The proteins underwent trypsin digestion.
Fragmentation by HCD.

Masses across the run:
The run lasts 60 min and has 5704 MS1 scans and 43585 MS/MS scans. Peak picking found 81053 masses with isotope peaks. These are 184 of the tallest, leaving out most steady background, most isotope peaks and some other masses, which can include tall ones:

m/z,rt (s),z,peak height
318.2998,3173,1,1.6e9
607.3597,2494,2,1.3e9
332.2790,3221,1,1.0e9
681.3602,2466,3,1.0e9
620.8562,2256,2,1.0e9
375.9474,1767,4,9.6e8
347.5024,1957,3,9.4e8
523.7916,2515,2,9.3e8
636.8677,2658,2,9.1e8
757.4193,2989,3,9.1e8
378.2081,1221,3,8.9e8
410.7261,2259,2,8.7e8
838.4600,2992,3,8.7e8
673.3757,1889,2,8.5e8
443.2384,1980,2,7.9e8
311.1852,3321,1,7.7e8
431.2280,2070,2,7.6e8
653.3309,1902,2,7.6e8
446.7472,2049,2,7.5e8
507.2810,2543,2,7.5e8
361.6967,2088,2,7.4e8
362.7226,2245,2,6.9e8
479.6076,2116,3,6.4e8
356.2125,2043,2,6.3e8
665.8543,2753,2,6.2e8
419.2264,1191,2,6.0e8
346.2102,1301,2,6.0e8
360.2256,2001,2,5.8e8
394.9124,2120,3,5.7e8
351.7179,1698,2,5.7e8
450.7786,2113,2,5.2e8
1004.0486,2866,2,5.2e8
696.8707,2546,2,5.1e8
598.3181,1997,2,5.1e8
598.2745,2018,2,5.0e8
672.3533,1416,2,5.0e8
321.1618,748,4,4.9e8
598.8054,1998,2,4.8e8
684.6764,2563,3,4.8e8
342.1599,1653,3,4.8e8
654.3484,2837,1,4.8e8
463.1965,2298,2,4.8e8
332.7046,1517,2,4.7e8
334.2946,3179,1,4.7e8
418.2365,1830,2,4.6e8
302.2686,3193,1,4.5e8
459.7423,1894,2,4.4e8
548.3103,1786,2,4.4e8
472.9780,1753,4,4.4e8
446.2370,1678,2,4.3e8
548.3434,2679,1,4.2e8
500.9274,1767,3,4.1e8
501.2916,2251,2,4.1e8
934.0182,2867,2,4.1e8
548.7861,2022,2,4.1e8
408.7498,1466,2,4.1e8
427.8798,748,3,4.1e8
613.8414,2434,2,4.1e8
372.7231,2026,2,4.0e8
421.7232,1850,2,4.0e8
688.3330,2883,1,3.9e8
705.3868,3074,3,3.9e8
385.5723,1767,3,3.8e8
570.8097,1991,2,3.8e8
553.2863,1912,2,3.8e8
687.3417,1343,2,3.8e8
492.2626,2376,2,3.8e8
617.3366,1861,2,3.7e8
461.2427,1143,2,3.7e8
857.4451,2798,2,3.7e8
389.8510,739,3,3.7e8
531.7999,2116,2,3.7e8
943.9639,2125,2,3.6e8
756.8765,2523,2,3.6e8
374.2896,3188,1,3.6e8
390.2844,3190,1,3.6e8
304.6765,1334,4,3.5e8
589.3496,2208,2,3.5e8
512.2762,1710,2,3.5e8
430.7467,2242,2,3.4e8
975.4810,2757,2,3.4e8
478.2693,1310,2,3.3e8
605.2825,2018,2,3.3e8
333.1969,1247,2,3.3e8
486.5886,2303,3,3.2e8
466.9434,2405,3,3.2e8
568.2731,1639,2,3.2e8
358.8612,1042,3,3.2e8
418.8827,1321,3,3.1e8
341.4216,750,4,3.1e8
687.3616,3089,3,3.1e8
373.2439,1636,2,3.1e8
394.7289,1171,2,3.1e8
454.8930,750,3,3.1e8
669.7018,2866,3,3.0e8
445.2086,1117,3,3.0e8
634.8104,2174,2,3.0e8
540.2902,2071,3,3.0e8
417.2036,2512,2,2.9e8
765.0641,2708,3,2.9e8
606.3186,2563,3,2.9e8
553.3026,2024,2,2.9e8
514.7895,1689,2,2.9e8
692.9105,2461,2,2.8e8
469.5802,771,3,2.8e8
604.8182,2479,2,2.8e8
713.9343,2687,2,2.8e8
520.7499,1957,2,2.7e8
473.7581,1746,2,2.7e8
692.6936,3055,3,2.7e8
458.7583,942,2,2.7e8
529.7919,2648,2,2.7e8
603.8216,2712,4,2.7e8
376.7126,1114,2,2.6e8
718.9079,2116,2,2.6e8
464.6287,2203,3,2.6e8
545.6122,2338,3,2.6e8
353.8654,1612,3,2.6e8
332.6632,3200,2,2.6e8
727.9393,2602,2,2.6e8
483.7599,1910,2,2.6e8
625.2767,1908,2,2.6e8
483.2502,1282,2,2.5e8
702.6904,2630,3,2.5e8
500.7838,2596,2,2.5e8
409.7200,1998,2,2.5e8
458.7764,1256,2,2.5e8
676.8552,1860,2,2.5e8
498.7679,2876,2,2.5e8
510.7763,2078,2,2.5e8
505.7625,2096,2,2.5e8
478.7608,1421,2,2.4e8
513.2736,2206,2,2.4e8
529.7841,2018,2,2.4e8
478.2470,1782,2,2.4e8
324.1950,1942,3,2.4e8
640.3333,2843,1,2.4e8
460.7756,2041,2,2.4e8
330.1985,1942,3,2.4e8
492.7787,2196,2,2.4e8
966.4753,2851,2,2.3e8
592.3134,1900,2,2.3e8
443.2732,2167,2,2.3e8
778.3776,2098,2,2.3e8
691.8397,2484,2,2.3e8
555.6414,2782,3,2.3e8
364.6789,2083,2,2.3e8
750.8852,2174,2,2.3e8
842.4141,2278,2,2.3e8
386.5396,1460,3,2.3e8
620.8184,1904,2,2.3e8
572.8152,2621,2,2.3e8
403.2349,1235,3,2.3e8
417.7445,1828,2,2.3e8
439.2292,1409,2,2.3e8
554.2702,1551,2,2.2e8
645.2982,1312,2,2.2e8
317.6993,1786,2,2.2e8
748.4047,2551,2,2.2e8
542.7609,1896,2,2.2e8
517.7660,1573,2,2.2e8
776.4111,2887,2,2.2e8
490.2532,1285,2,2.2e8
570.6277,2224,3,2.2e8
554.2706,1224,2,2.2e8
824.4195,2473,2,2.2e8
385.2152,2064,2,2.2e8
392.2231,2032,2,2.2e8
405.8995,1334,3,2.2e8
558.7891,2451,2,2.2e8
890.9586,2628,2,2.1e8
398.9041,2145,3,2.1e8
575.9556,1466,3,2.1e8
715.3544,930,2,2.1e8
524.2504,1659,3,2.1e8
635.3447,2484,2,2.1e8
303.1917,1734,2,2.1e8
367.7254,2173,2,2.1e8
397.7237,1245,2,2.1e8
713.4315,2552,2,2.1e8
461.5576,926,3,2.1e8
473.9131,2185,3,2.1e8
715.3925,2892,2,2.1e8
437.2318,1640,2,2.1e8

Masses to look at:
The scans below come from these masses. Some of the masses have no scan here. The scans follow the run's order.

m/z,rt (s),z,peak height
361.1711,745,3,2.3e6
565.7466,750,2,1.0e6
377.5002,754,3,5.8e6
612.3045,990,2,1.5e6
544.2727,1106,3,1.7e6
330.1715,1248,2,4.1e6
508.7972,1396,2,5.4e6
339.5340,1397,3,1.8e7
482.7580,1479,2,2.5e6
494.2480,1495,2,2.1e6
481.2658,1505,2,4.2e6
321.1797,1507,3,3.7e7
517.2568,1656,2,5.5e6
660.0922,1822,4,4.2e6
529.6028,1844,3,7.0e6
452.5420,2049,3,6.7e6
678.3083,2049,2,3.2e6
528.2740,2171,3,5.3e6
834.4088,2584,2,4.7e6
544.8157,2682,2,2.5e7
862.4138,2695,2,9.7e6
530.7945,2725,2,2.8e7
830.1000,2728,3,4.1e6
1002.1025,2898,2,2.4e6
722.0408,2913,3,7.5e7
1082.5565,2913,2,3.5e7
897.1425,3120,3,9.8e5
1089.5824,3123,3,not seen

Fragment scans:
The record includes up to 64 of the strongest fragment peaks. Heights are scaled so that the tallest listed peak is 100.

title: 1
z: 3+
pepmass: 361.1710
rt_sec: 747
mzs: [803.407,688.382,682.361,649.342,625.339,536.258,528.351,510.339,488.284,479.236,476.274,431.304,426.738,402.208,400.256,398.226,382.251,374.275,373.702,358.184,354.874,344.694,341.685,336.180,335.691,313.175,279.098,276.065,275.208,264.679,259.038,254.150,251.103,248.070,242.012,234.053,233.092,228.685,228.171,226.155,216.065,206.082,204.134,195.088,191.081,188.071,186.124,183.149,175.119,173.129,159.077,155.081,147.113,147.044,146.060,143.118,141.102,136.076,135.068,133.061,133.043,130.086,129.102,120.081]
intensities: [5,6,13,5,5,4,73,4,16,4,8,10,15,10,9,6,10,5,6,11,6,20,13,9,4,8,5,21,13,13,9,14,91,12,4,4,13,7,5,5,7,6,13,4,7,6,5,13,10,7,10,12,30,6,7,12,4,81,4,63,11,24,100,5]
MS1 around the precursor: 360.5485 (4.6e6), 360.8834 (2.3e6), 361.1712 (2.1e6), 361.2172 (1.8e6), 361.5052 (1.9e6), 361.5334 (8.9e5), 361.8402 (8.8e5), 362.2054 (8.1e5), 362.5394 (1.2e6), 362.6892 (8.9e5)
Suggested sequence: DYDC[Carbamidomethyl]PGVKK
Conf.: 0.99
Lower-ranked matches: none
Fragment matches:
  129.102 y1-H2O
  251.103 a2
  136.076 immonium Y
  528.351 y5
  147.113 y1
  130.086 y1-NH3
  276.065 int(DC[Carbamidomethyl])
  344.694 y6++
  254.150 int(PGV)
  275.208 y2
  264.679 y5++
  155.081 int(PG)
  248.070 int(DC[Carbamidomethyl]-CO)
  133.043 immonium C(cam)
  402.208 y7++
  336.180 y6-NH3++
  688.382 y6
  279.098 b2
  228.171 int(VK)
  803.407 y7
  374.275 y3

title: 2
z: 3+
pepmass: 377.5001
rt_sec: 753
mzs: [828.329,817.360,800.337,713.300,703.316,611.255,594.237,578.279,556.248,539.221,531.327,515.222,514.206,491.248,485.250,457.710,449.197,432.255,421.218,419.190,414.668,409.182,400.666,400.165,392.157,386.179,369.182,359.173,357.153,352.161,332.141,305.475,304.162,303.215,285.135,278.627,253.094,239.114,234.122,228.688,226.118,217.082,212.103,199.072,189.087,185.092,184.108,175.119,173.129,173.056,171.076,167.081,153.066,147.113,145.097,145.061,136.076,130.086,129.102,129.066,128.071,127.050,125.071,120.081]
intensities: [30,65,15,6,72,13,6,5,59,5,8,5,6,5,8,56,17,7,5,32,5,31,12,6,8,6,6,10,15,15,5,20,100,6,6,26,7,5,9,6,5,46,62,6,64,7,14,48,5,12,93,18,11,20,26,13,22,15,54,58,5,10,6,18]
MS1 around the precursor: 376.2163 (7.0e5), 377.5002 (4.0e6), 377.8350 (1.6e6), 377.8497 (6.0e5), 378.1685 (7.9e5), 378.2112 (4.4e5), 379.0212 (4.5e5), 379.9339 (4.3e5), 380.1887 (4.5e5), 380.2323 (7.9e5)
Suggested sequence: TDPNFHDER
Conf.: 0.99
Lower-ranked matches: none
Fragment matches:
  304.162 y2
  703.316 y5
  817.360 y6
  189.087 a2
  212.103 int(PN)
  556.248 y4
  457.710 y7++
  175.119 y1
  217.082 b2
  419.190 y3
  409.182 y6++
  278.627 y4++
  305.475 y7+++
  120.081 immonium F
  449.197 y7-NH3++
  352.161 y5++
  800.337 y6-NH3
  184.108 int(PN-CO)
  611.255 int(PNFHD)
  400.666 y6-NH3++
  359.173 int(PNF)
  253.094 int(HD)
  285.135 int(FH)
  199.072 b2-H2O
  514.206 int(NFHD)
  539.221 y4-NH3
  515.222 y8++

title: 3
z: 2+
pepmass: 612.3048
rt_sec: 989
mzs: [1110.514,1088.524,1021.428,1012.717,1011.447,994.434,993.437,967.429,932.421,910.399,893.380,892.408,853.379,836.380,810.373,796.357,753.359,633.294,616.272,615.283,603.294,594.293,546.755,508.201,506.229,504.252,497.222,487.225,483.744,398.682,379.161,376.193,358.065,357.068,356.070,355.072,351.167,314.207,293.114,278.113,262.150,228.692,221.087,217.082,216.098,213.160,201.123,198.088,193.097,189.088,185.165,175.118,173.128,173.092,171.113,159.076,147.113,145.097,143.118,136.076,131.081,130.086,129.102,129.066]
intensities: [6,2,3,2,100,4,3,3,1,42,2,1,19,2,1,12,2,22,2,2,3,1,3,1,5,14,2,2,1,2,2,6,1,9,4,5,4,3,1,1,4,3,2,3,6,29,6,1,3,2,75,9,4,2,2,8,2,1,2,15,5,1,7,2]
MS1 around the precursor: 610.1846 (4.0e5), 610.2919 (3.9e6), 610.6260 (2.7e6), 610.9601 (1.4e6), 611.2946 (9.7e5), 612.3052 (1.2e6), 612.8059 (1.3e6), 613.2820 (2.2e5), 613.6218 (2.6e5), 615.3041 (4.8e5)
Suggested sequence: IVTGGYEQNSR
Conf.: 0.99
Lower-ranked matches: none
Fragment matches:
  1011.447 y9
  185.165 a2
  910.399 y8
  213.160 b2
  633.294 y5
  853.379 y7
  136.076 immonium Y
  504.252 y4
  796.357 y6
  175.118 y1
  159.076 int(TG)
  376.193 y3
  1110.514 y10
  201.123 int(VT)
  216.098 int(TGG)
  506.229 y9++
  131.081 int(TG-CO)
  173.128 int(VT-CO)
  262.150 y2
  994.434 y9-H2O 13C
  546.755 y10-H2O++
  993.437 y9-H2O
  314.207 b3
  603.294 precursor-H2O++
  615.283 y5-H2O
  893.380 y8-NH3
  497.222 y9-H2O++
  398.682 y6++
  487.225 y4-NH3
  379.161 int(TGGY)
  616.272 y5-NH3
  293.114 int(YE)
  198.088 int(TGG-H2O)
  278.113 int(GGY)

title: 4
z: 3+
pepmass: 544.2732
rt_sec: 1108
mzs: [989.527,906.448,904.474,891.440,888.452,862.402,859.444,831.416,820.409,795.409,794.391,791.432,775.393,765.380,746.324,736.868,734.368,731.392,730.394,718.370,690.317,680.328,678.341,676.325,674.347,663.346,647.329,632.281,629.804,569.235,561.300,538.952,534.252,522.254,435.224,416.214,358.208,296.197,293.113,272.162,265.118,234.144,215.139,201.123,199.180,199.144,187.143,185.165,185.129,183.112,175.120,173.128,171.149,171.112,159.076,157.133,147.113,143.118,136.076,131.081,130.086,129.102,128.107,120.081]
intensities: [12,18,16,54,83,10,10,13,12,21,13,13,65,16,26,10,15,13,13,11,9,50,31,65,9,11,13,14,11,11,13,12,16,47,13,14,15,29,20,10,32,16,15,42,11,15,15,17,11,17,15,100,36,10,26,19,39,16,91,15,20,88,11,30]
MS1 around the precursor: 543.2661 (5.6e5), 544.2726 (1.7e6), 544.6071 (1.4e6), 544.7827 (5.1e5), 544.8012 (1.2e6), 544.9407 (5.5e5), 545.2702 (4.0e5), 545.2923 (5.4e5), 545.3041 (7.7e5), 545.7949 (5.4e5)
Suggested sequence: TGITTNHDIGVSGGSSK
Conf.: 0.99
Lower-ranked matches: none
Fragment matches:
  129.102 y1-H2O
  680.328 y14++
  522.254 y6
  147.113 y1
  678.341 y8
  159.076 b2
  130.086 y1-NH3
  906.448 y10
  234.144 y2
  765.380 y16++
  131.081 a2
  435.224 y5
  791.432 y9
  629.804 y13++
  272.162 b3
  736.868 y15++

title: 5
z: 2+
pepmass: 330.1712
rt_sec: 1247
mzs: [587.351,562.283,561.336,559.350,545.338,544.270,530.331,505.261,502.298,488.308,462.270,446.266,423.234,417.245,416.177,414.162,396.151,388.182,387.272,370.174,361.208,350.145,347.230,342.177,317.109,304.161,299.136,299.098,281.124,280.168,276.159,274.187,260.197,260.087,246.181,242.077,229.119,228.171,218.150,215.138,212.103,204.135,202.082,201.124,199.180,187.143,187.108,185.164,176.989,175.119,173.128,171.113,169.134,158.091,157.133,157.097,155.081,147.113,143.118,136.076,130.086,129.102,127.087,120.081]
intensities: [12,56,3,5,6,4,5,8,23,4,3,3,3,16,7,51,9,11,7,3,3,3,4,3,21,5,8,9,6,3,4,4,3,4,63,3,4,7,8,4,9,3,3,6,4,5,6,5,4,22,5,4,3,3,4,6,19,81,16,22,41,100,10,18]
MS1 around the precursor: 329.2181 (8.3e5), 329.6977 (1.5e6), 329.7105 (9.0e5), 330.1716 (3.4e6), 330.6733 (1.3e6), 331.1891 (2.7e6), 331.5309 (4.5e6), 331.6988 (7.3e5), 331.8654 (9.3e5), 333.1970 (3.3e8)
Suggested sequence: PGGSDVK
Conf.: 0.99
Lower-ranked matches: none
Fragment matches:
  129.102 y1-H2O
  147.113 y1
  246.181 y2
  562.283 y6
  414.162 b5
  130.086 y1-NH3
  317.109 int(GGSD)
  155.081 b2
  127.087 a2
  396.151 b5-H2O
  212.103 b3
  299.136 b4
  505.261 y5
  228.171 y2-H2O
  281.124 b4-H2O
  260.087 int(GSD)
  544.270 y6-H2O
  242.077 int(GSD-H2O)
  361.208 y3
  202.082 int(GGS)

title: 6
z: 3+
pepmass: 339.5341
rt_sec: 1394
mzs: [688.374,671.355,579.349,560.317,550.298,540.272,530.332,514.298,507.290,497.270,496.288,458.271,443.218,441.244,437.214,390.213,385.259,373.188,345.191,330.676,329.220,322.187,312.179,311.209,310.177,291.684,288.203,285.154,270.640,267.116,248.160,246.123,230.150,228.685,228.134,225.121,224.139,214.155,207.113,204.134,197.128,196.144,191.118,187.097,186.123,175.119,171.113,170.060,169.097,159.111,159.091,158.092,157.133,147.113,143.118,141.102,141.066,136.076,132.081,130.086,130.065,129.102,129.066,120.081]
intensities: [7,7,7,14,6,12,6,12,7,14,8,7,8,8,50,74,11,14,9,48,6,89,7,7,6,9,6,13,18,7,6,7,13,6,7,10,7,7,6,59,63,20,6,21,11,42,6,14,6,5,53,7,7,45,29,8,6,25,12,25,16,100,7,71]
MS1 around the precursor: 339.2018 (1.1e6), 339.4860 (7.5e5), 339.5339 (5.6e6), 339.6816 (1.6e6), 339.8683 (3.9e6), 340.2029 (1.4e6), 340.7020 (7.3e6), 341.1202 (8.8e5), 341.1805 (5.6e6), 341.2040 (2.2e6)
Suggested sequence: TKVQGIWGK
Conf.: 0.99
Lower-ranked matches: none
Fragment matches:
  129.102 y1-H2O
  390.213 y3
  204.134 y2
  159.091 immonium W
  147.113 y1
  130.086 y1-NH3
  187.097 y3-NH3++
  373.188 y3-NH3
  497.270 b5-NH3
  560.317 y5
  285.154 int(VQG)
  230.150 b2
  514.298 b5
  186.123 y2-H2O
  496.288 b5-H2O
  671.355 y6-NH3
  458.271 y8++
  311.209 b3-H2O
  688.374 y6
  329.220 b3

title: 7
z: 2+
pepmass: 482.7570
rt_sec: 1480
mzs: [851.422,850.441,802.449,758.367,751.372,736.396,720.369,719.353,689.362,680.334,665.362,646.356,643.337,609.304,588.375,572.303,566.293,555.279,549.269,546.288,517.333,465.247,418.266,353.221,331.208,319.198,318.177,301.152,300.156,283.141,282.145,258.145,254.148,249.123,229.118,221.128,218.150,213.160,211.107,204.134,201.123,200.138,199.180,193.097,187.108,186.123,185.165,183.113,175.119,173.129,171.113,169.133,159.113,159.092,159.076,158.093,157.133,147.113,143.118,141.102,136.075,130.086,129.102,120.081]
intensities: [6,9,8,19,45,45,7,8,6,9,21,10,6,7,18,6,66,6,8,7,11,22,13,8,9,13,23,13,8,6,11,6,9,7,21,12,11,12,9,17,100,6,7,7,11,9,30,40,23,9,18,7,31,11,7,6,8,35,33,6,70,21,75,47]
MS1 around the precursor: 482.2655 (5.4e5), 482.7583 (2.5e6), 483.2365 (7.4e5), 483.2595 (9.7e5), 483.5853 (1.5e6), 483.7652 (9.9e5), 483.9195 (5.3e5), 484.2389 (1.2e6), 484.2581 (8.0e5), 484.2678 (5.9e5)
Suggested sequence: not identified

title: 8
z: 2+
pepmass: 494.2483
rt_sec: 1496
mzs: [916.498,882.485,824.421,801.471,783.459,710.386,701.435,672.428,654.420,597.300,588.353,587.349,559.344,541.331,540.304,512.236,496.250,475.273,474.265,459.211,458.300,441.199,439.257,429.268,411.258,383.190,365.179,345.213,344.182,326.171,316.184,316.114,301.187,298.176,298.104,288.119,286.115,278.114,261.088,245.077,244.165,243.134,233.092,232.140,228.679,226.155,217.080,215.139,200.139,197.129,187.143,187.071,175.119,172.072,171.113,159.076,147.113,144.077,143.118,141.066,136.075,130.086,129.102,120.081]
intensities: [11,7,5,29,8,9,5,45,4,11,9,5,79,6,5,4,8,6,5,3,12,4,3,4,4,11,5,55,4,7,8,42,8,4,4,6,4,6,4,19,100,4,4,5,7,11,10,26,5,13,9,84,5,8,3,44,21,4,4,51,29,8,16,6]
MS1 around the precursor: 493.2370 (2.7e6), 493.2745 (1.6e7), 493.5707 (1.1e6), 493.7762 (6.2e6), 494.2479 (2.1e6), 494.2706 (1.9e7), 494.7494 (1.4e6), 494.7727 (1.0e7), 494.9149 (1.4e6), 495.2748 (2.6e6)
Suggested sequence: not identified

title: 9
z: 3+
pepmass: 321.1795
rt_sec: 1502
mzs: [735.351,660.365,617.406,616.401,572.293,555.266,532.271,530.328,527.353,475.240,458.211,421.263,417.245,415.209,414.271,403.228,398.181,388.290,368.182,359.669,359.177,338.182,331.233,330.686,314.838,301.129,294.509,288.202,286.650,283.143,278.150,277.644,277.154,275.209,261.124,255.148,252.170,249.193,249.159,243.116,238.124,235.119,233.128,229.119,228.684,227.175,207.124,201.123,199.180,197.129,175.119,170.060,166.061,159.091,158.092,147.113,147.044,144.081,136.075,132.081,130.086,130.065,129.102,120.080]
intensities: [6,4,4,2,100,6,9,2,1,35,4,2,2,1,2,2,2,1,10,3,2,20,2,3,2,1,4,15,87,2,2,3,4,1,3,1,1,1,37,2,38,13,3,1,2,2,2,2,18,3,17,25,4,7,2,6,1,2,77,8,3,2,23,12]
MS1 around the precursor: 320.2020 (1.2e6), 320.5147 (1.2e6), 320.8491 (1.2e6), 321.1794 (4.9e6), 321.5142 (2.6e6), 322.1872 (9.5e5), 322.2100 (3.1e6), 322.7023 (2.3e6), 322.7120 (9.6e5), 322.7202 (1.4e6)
Suggested sequence: LLYPHYR
Conf.: 0.98
Lower-ranked matches: none
Fragment matches:
  572.293 y4
  286.650 y4++
  136.075 immonium Y
  238.124 y3++
  249.159 int(LY-CO)
  475.240 y3
  338.182 y2
  199.180 a2
  175.119 y1
  235.119 int(PH)
  368.182 y5++
  555.266 y4-NH3
  735.351 y5
  458.211 y3-NH3
  277.154 int(LY)
  233.128 int(YP-CO)
  359.669 y5-NH3++
  261.124 int(YP)
  227.175 b2
  207.124 int(PH-CO)
  158.092 y1-NH3
  398.181 int(YPH)
  301.129 int(HY)

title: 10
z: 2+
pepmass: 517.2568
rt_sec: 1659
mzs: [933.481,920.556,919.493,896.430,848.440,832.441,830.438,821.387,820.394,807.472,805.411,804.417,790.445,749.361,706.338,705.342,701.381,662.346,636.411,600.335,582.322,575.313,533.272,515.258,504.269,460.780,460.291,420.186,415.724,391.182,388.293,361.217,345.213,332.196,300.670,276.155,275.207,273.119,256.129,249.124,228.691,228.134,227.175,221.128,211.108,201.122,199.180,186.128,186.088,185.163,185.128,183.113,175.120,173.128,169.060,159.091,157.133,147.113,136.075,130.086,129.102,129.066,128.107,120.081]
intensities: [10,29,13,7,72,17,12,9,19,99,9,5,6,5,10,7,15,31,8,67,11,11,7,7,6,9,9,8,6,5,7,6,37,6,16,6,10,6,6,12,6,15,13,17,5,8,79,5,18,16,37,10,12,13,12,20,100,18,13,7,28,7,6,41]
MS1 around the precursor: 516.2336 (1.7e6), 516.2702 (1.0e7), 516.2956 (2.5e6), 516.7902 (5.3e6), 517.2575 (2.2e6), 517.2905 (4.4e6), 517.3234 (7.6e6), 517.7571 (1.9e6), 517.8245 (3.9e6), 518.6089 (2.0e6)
Suggested sequence: GQWSDVVSR
Conf.: 0.99
Lower-ranked matches: none
Fragment matches:
  848.440 y7
  662.346 y6
  159.091 immonium W
  186.088 b2
  175.120 y1
  169.060 b2-NH3
  575.313 y5
  460.291 y4
  361.217 y3

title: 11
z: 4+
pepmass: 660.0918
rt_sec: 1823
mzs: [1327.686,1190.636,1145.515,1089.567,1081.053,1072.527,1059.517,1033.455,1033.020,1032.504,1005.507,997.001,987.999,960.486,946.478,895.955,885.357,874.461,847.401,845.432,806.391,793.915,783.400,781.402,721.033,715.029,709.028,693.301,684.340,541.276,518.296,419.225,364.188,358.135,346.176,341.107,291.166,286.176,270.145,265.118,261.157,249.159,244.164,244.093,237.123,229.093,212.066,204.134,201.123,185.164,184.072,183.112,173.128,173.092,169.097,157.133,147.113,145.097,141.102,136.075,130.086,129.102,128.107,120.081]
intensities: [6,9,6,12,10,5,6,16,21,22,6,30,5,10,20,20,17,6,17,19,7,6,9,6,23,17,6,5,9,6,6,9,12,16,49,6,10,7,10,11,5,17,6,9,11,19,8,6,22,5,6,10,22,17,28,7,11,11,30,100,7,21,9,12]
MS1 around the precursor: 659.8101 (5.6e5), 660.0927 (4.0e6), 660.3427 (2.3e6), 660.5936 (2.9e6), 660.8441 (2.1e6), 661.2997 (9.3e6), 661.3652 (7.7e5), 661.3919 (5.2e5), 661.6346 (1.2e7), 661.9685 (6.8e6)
Suggested sequence: VTYLPATTTGAYAHTSKENLVQSGK
Conf.: 0.99
Lower-ranked matches: none
Fragment matches:
  136.075 immonium Y
  346.176 b3-H2O
  141.102 int(PA-CO)
  997.001 y19++
  169.097 int(PA)
  721.033 y21+++
  201.123 b2
  173.128 a2
  129.102 y1-H2O
  895.955 y17++
  946.478 y18++
  845.432 y16++
  173.092 int(AT)
  364.188 b3
  145.097 int(AT-CO)
  147.113 y1
  265.118 int(TY)
  237.123 int(TY-CO)
  1081.053 y21++
  183.112 b2-H2O
  270.145 int(PAT)
  291.166 y3
  419.225 y4
  244.093 int(EN)
  1190.636 y11
  130.086 y1-NH3
  1327.686 y12
  781.402 y14++
  204.134 y2
  874.461 y8
  518.296 y5
  987.999 y19-H2O++
  1072.527 y21-NH3++

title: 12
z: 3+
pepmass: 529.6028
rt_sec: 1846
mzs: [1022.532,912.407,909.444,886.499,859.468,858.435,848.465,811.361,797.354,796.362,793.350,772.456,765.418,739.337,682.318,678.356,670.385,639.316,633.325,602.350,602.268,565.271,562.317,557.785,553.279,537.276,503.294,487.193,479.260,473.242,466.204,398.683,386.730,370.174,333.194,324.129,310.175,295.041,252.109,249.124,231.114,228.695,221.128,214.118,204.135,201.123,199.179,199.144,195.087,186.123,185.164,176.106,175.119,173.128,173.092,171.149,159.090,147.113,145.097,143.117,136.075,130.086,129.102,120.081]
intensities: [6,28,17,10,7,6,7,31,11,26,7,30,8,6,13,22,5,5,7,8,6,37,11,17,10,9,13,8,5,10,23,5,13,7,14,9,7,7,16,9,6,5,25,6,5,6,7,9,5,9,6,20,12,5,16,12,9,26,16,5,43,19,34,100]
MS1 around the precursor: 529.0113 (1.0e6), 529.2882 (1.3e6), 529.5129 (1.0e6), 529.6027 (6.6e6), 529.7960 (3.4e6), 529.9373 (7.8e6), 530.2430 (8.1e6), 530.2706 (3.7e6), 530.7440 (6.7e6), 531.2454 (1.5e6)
Suggested sequence: HNVDVLLGHEYYK
Conf.: 0.99
Lower-ranked matches: none
Fragment matches:
  136.075 immonium Y
  565.271 b5
  129.102 y1-H2O
  796.362 y6
  147.113 y1
  466.204 b4
  678.356 b6
  130.086 y1-NH3
  557.785 b10++
  909.444 y7
  252.109 b2
  473.242 y3
  324.129 int(GHE)
  537.276 a5
  487.193 int(GHEY)
  310.175 y2
  370.174 y5++
  848.465 b8
  1022.532 y8
  739.337 y5
  398.683 y6++
  639.316 b11++

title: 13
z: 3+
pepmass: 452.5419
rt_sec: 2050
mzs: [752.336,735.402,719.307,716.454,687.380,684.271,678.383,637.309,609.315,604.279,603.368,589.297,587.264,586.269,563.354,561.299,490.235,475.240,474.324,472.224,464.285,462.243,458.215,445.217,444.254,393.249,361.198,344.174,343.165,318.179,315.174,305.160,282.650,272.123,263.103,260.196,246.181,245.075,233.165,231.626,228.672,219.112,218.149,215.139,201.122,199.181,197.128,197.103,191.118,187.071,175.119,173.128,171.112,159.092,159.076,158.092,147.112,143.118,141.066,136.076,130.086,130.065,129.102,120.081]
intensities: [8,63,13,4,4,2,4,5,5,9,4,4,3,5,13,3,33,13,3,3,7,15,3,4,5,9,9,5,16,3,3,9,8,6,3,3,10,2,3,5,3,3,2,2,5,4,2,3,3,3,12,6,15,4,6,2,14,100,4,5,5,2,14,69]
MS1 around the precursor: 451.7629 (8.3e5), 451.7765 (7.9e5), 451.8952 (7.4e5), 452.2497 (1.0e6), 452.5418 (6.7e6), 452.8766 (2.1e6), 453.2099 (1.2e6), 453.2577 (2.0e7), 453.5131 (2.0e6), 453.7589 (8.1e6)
Suggested sequence: GREFFDENWR
Conf.: 0.98
Lower-ranked matches: none
Fragment matches:
  120.081 immonium F
  490.235 b4
  462.243 a4
  475.240 y3
  719.307 y5
  175.119 y1
  604.279 y4
  361.198 y2
  752.336 b6
  344.174 y2-NH3
  637.309 b5
  586.269 y4-H2O
  609.315 a5
  159.092 immonium W
  458.215 y3-NH3
  197.103 b2-NH3
  472.224 b4-H2O
  587.264 y4-NH3
  315.174 a3
  158.092 y1-NH3

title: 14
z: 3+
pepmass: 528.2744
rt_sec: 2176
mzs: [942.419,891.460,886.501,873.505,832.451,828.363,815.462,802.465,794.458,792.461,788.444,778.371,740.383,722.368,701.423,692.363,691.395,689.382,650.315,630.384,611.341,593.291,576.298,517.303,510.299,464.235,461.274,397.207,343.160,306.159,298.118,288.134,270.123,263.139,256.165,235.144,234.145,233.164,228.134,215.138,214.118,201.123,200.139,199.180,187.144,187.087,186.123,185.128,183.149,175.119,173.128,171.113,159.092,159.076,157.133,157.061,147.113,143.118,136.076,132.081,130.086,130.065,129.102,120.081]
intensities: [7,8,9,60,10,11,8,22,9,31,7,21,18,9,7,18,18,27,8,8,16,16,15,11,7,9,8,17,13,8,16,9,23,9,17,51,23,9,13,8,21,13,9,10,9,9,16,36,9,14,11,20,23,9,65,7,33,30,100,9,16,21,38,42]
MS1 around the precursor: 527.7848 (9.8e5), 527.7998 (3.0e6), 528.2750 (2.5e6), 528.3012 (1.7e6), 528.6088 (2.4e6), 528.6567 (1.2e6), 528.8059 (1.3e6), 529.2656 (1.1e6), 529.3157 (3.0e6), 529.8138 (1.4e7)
Suggested sequence: KYSDVVLGAWTESK
Conf.: 0.95
Lower-ranked matches: none
Fragment matches:
  136.076 immonium Y
  129.102 y1-H2O
  147.113 y1
  159.092 immonium W
  234.145 y2
  778.371 y7
  692.363 b6
  130.086 y1-NH3
  593.291 b5
  464.235 y4
  891.460 y8
  650.315 y5

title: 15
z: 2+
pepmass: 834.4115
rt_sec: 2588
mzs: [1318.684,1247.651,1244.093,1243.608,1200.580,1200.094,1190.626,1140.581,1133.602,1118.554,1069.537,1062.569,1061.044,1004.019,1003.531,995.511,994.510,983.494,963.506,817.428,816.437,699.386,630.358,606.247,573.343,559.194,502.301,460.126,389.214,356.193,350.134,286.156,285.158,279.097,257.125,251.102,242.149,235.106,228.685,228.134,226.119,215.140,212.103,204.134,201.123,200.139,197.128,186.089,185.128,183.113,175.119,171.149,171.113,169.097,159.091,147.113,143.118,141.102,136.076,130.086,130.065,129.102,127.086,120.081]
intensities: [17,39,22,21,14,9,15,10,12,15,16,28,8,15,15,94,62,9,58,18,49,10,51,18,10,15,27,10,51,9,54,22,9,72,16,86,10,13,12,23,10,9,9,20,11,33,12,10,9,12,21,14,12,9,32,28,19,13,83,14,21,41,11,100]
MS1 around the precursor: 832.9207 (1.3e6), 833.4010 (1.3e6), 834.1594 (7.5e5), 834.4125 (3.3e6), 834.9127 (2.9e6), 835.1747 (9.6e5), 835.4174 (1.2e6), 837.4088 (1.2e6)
Suggested sequence: DYAAGGAVFWGAIGQGK
Conf.: 0.99
Lower-ranked matches: none
Fragment matches:
  120.081 immonium F
  251.102 a2
  136.076 immonium Y
  279.097 b2
  963.506 y9
  350.134 b3
  630.358 y7
  389.214 y4
  816.437 y8
  129.102 y1-H2O
  1247.651 y13
  159.091 immonium W
  1062.569 y10
  147.113 y1
  502.301 y5
  228.134 int(GAV)
  204.134 y2
  143.118 int(AV-CO)
  606.247 b7
  1318.684 y14
  257.125 int(AAGG)
  1190.626 y12
  130.086 y1-NH3
  235.106 int(YA)
  1133.602 y11
  171.113 int(AV)
  242.149 int(GAI)
  186.089 int(GQ)
  573.343 y6
  185.128 int(AI)
  356.193 int(IGQG)
  285.158 int(GGAV)

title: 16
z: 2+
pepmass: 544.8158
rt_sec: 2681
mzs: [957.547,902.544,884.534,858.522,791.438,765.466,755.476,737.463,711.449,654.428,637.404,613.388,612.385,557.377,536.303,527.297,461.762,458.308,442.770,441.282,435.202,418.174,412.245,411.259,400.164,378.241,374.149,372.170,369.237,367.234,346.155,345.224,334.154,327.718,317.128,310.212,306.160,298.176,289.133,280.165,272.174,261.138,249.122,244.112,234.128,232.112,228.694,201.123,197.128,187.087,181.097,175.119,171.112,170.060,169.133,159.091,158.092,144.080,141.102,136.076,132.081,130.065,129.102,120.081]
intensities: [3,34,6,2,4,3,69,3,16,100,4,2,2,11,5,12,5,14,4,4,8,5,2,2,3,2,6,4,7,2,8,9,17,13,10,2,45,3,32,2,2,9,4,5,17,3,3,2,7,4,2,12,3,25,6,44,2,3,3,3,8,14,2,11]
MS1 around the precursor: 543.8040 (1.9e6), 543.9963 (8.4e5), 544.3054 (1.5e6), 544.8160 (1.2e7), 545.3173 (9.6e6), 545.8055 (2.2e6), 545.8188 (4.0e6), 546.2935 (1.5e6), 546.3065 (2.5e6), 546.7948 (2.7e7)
Suggested sequence: no confident match

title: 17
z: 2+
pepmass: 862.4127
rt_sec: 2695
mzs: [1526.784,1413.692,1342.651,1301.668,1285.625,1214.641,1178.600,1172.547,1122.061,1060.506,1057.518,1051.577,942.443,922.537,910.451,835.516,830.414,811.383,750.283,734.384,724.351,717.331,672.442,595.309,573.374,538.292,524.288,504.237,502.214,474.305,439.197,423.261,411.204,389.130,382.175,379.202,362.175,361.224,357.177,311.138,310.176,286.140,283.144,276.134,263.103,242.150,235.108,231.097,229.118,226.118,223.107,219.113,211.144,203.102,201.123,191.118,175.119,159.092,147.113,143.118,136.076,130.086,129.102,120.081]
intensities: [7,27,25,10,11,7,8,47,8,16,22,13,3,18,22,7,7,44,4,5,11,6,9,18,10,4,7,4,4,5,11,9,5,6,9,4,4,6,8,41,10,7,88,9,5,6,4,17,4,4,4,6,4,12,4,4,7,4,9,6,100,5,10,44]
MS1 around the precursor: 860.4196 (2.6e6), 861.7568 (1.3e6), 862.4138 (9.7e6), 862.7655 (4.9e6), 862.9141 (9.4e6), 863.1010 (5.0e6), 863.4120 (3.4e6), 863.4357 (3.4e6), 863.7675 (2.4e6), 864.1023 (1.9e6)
Suggested sequence: unassigned

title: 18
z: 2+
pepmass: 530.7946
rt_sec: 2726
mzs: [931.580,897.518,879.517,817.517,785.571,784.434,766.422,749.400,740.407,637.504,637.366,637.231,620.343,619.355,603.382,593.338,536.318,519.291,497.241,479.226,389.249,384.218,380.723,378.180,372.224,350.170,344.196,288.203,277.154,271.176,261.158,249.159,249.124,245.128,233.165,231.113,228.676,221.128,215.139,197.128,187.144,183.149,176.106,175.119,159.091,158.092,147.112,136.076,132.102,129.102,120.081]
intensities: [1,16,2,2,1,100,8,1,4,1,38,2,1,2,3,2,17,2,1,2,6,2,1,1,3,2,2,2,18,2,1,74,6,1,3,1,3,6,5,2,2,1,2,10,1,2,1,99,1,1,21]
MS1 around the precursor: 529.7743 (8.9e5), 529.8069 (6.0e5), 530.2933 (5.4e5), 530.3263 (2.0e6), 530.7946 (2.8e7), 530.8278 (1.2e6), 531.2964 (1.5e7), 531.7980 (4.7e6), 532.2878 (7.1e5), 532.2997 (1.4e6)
Suggested sequence: YLFTFTLR
Conf.: 0.99
Lower-ranked matches: none
Fragment matches:
  784.434 y6
  136.076 immonium Y
  249.159 a2
  637.366 y5
  120.081 immonium F
  277.154 b2
  536.318 y4
  897.518 y7
  175.119 y1
  766.422 y6-H2O
  221.128 int(FT-CO)
  249.124 int(FT)
  389.249 y3
  215.139 int(TL)
  372.224 y3-NH3
  233.165 int(LF-CO)
  288.203 y2
  187.144 int(TL-CO)
  197.128 int(TL-H2O)
  158.092 y1-NH3
  619.355 y5-H2O
  271.176 y2-NH3
  519.291 y4-NH3
  350.170 int(TFT)
  231.113 int(FT-H2O)
  620.343 y5-NH3
  261.158 int(LF)
  497.241 int(FTFT)

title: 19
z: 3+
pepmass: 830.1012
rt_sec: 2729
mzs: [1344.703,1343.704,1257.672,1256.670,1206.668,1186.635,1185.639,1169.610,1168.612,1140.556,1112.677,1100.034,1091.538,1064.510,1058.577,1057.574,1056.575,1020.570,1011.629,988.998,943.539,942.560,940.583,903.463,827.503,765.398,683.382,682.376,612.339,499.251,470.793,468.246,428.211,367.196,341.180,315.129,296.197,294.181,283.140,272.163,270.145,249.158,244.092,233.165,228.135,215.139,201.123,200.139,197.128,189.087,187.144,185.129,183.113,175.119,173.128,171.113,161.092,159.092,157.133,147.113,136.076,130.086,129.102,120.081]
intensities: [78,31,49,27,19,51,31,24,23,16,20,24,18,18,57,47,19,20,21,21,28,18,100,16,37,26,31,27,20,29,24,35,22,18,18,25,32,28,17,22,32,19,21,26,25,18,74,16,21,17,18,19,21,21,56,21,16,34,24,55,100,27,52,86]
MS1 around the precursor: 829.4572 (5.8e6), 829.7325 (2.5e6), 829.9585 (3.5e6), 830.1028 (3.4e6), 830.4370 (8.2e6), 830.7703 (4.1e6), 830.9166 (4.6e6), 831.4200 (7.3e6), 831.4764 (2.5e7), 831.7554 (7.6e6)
Suggested sequence: ALNEAIFGDASSAETAPTNILLAAK
Conf.: 0.90
Lower-ranked matches: none
Fragment matches:
  940.583 y9
  120.081 immonium F
  201.123 y2-NH3
  147.113 y1
  129.102 y1-H2O
  270.145 int(TAP)
  499.251 b5
  130.086 y1-NH3
  315.129 int(NEA)
  470.793 y9++
  157.133 a2
  272.163 y3-NH3
  428.211 b4
  1011.629 y10
  244.092 int(GDA)
  1112.677 y11
  612.339 b6
  185.129 b2
  200.139 y2-H2O

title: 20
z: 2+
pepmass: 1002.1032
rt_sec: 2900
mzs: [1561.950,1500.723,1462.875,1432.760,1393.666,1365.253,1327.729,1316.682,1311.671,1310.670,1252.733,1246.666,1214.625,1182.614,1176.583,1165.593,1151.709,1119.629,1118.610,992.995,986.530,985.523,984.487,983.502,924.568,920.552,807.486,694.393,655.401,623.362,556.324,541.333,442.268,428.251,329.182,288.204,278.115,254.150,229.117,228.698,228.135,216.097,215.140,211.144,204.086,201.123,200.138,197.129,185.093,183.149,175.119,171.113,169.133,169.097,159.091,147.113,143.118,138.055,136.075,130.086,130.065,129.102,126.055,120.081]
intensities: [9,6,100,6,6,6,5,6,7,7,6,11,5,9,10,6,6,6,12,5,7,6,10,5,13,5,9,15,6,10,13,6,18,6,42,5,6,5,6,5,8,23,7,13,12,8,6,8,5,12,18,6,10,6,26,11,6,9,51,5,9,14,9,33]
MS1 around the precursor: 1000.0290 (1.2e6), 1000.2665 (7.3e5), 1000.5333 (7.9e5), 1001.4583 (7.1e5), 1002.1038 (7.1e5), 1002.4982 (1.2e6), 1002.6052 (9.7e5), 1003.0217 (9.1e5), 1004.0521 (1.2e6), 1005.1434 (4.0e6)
Suggested sequence: none found

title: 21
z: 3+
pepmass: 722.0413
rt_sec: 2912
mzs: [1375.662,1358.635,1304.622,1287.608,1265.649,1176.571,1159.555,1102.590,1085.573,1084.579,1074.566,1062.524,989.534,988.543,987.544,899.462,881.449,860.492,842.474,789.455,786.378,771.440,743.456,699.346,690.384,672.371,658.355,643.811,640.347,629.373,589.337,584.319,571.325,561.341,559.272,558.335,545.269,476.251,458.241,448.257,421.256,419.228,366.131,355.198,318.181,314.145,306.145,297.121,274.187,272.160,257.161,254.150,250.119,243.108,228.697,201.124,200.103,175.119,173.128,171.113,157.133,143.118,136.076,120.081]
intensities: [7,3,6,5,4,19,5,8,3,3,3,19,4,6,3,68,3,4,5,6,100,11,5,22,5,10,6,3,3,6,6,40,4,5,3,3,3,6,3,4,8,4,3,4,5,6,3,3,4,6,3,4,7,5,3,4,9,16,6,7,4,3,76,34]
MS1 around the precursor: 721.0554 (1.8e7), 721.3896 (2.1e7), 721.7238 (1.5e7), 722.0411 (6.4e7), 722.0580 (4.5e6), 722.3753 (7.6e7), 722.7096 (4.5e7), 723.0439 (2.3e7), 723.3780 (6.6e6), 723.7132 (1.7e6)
Suggested sequence: LGFTGLTVAQNYLSDYFVR
Conf.: 0.99
Lower-ranked matches: none
Fragment matches:
  786.378 y6
  136.076 immonium Y
  899.462 y7
  584.319 y4
  120.081 immonium F
  699.346 y5
  1062.524 y8
  1176.571 y9
  175.119 y1
  771.440 b8-H2O
  672.371 b7-H2O
  200.103 int(AQ)
  421.256 y3
  1102.590 b11
  171.113 b2
  1375.662 y11
  988.543 b10
  314.145 int(AQN)
  1304.622 y10
  589.337 b6
  476.251 b5
  272.160 int(TGL)
  789.455 b8
  173.128 int(TV-CO)
  842.474 b9-H2O
  243.108 int(QN)
  1287.608 y10-NH3
  690.384 b7
  318.181 b3
  561.341 a6
  201.124 int(TV)
  274.187 y2
  860.492 b9
  419.228 b4
  1265.649 b12
  571.325 b6-H2O
  254.150 int(TGL-H2O)
  448.257 a5
  366.131 int(SDY)
  306.145 int(GFT)
  458.241 b5-H2O
  1358.635 y11-NH3
  143.118 a2
  881.449 y7-H2O
  257.161 y2-NH3
  1084.579 b11-H2O
  643.811 y10-H2O++

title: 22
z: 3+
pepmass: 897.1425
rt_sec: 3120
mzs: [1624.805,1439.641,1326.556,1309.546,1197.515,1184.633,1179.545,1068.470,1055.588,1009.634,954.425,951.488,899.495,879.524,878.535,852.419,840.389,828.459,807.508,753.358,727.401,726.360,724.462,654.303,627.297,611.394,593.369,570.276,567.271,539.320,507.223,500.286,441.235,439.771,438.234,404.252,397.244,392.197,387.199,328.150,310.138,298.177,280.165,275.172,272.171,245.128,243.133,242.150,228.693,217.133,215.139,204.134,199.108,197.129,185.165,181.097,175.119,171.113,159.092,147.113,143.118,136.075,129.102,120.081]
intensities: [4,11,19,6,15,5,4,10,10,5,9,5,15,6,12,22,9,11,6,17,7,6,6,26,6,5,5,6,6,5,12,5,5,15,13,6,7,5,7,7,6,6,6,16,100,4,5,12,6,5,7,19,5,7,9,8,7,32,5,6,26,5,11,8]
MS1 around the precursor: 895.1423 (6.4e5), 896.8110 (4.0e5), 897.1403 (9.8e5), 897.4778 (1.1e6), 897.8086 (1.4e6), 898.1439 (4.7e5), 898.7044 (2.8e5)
Suggested sequence: no peptide assigned

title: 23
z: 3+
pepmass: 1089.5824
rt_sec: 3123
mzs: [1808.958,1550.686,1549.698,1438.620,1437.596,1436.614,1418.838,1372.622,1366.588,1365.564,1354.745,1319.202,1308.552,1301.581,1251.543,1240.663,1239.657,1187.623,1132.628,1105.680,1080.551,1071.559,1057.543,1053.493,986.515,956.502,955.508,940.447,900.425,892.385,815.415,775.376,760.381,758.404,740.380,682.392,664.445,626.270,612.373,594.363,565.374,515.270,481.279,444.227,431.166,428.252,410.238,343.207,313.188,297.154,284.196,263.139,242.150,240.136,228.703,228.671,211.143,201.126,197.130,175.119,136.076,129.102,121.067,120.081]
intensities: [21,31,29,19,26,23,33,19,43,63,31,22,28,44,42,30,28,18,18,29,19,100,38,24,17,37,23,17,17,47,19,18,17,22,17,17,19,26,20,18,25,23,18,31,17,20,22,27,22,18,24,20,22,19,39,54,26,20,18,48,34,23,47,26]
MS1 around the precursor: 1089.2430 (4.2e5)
Suggested sequence: GIIGSIAPLAIGLVVGANVLAGGPFDGAC[Carbamidomethyl]M[Oxidation]NPAR picked at isotope +2
Conf.: 0.90
Lower-ranked matches: none
Fragment matches:
  1365.564 y13
  175.119 y1
  892.385 y8
  1301.581 y13-CH4SO
  1251.543 y11
  1549.698 y15
  1308.552 y12
  343.207 y3
  626.270 y11++
  120.081 immonium F
  565.374 int(PLAIGL)
  284.196 b3
  1436.614 y14
  242.150 int(AIG)
  410.238 b5-H2O
  612.373 b7
  428.252 b5
  1372.622 y14-CH4SO
  594.363 b7-H2O

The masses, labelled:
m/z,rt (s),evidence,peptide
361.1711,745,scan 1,DYDC[Carbamidomethyl]PGVKK
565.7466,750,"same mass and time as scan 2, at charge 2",TDPNFHDER
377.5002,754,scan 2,TDPNFHDER
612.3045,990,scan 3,IVTGGYEQNSR
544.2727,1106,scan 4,TGITTNHDIGVSGGSSK
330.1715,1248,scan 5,PGGSDVK
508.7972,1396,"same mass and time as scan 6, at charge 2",TKVQGIWGK
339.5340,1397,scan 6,TKVQGIWGK
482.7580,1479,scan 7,unknown
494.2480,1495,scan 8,unknown
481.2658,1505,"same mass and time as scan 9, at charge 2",LLYPHYR
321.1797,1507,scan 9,LLYPHYR
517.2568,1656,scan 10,GQWSDVVSR
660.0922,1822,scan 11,VTYLPATTTGAYAHTSKENLVQSGK
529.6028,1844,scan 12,HNVDVLLGHEYYK
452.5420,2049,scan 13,GREFFDENWR
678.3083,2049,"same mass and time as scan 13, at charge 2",GREFFDENWR
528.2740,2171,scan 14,KYSDVVLGAWTESK
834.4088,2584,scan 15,DYAAGGAVFWGAIGQGK
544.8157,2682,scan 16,unknown
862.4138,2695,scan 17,unknown
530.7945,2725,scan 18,YLFTFTLR
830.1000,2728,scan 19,ALNEAIFGDASSAETAPTNILLAAK
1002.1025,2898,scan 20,unknown
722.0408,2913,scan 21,LGFTGLTVAQNYLSDYFVR
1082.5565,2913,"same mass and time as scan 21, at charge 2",LGFTGLTVAQNYLSDYFVR
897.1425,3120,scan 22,unknown
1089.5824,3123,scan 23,GIIGSIAPLAIGLVVGANVLAGGPFDGAC[Carbamidomethyl]M[Oxidation]NPAR picked at isotope +2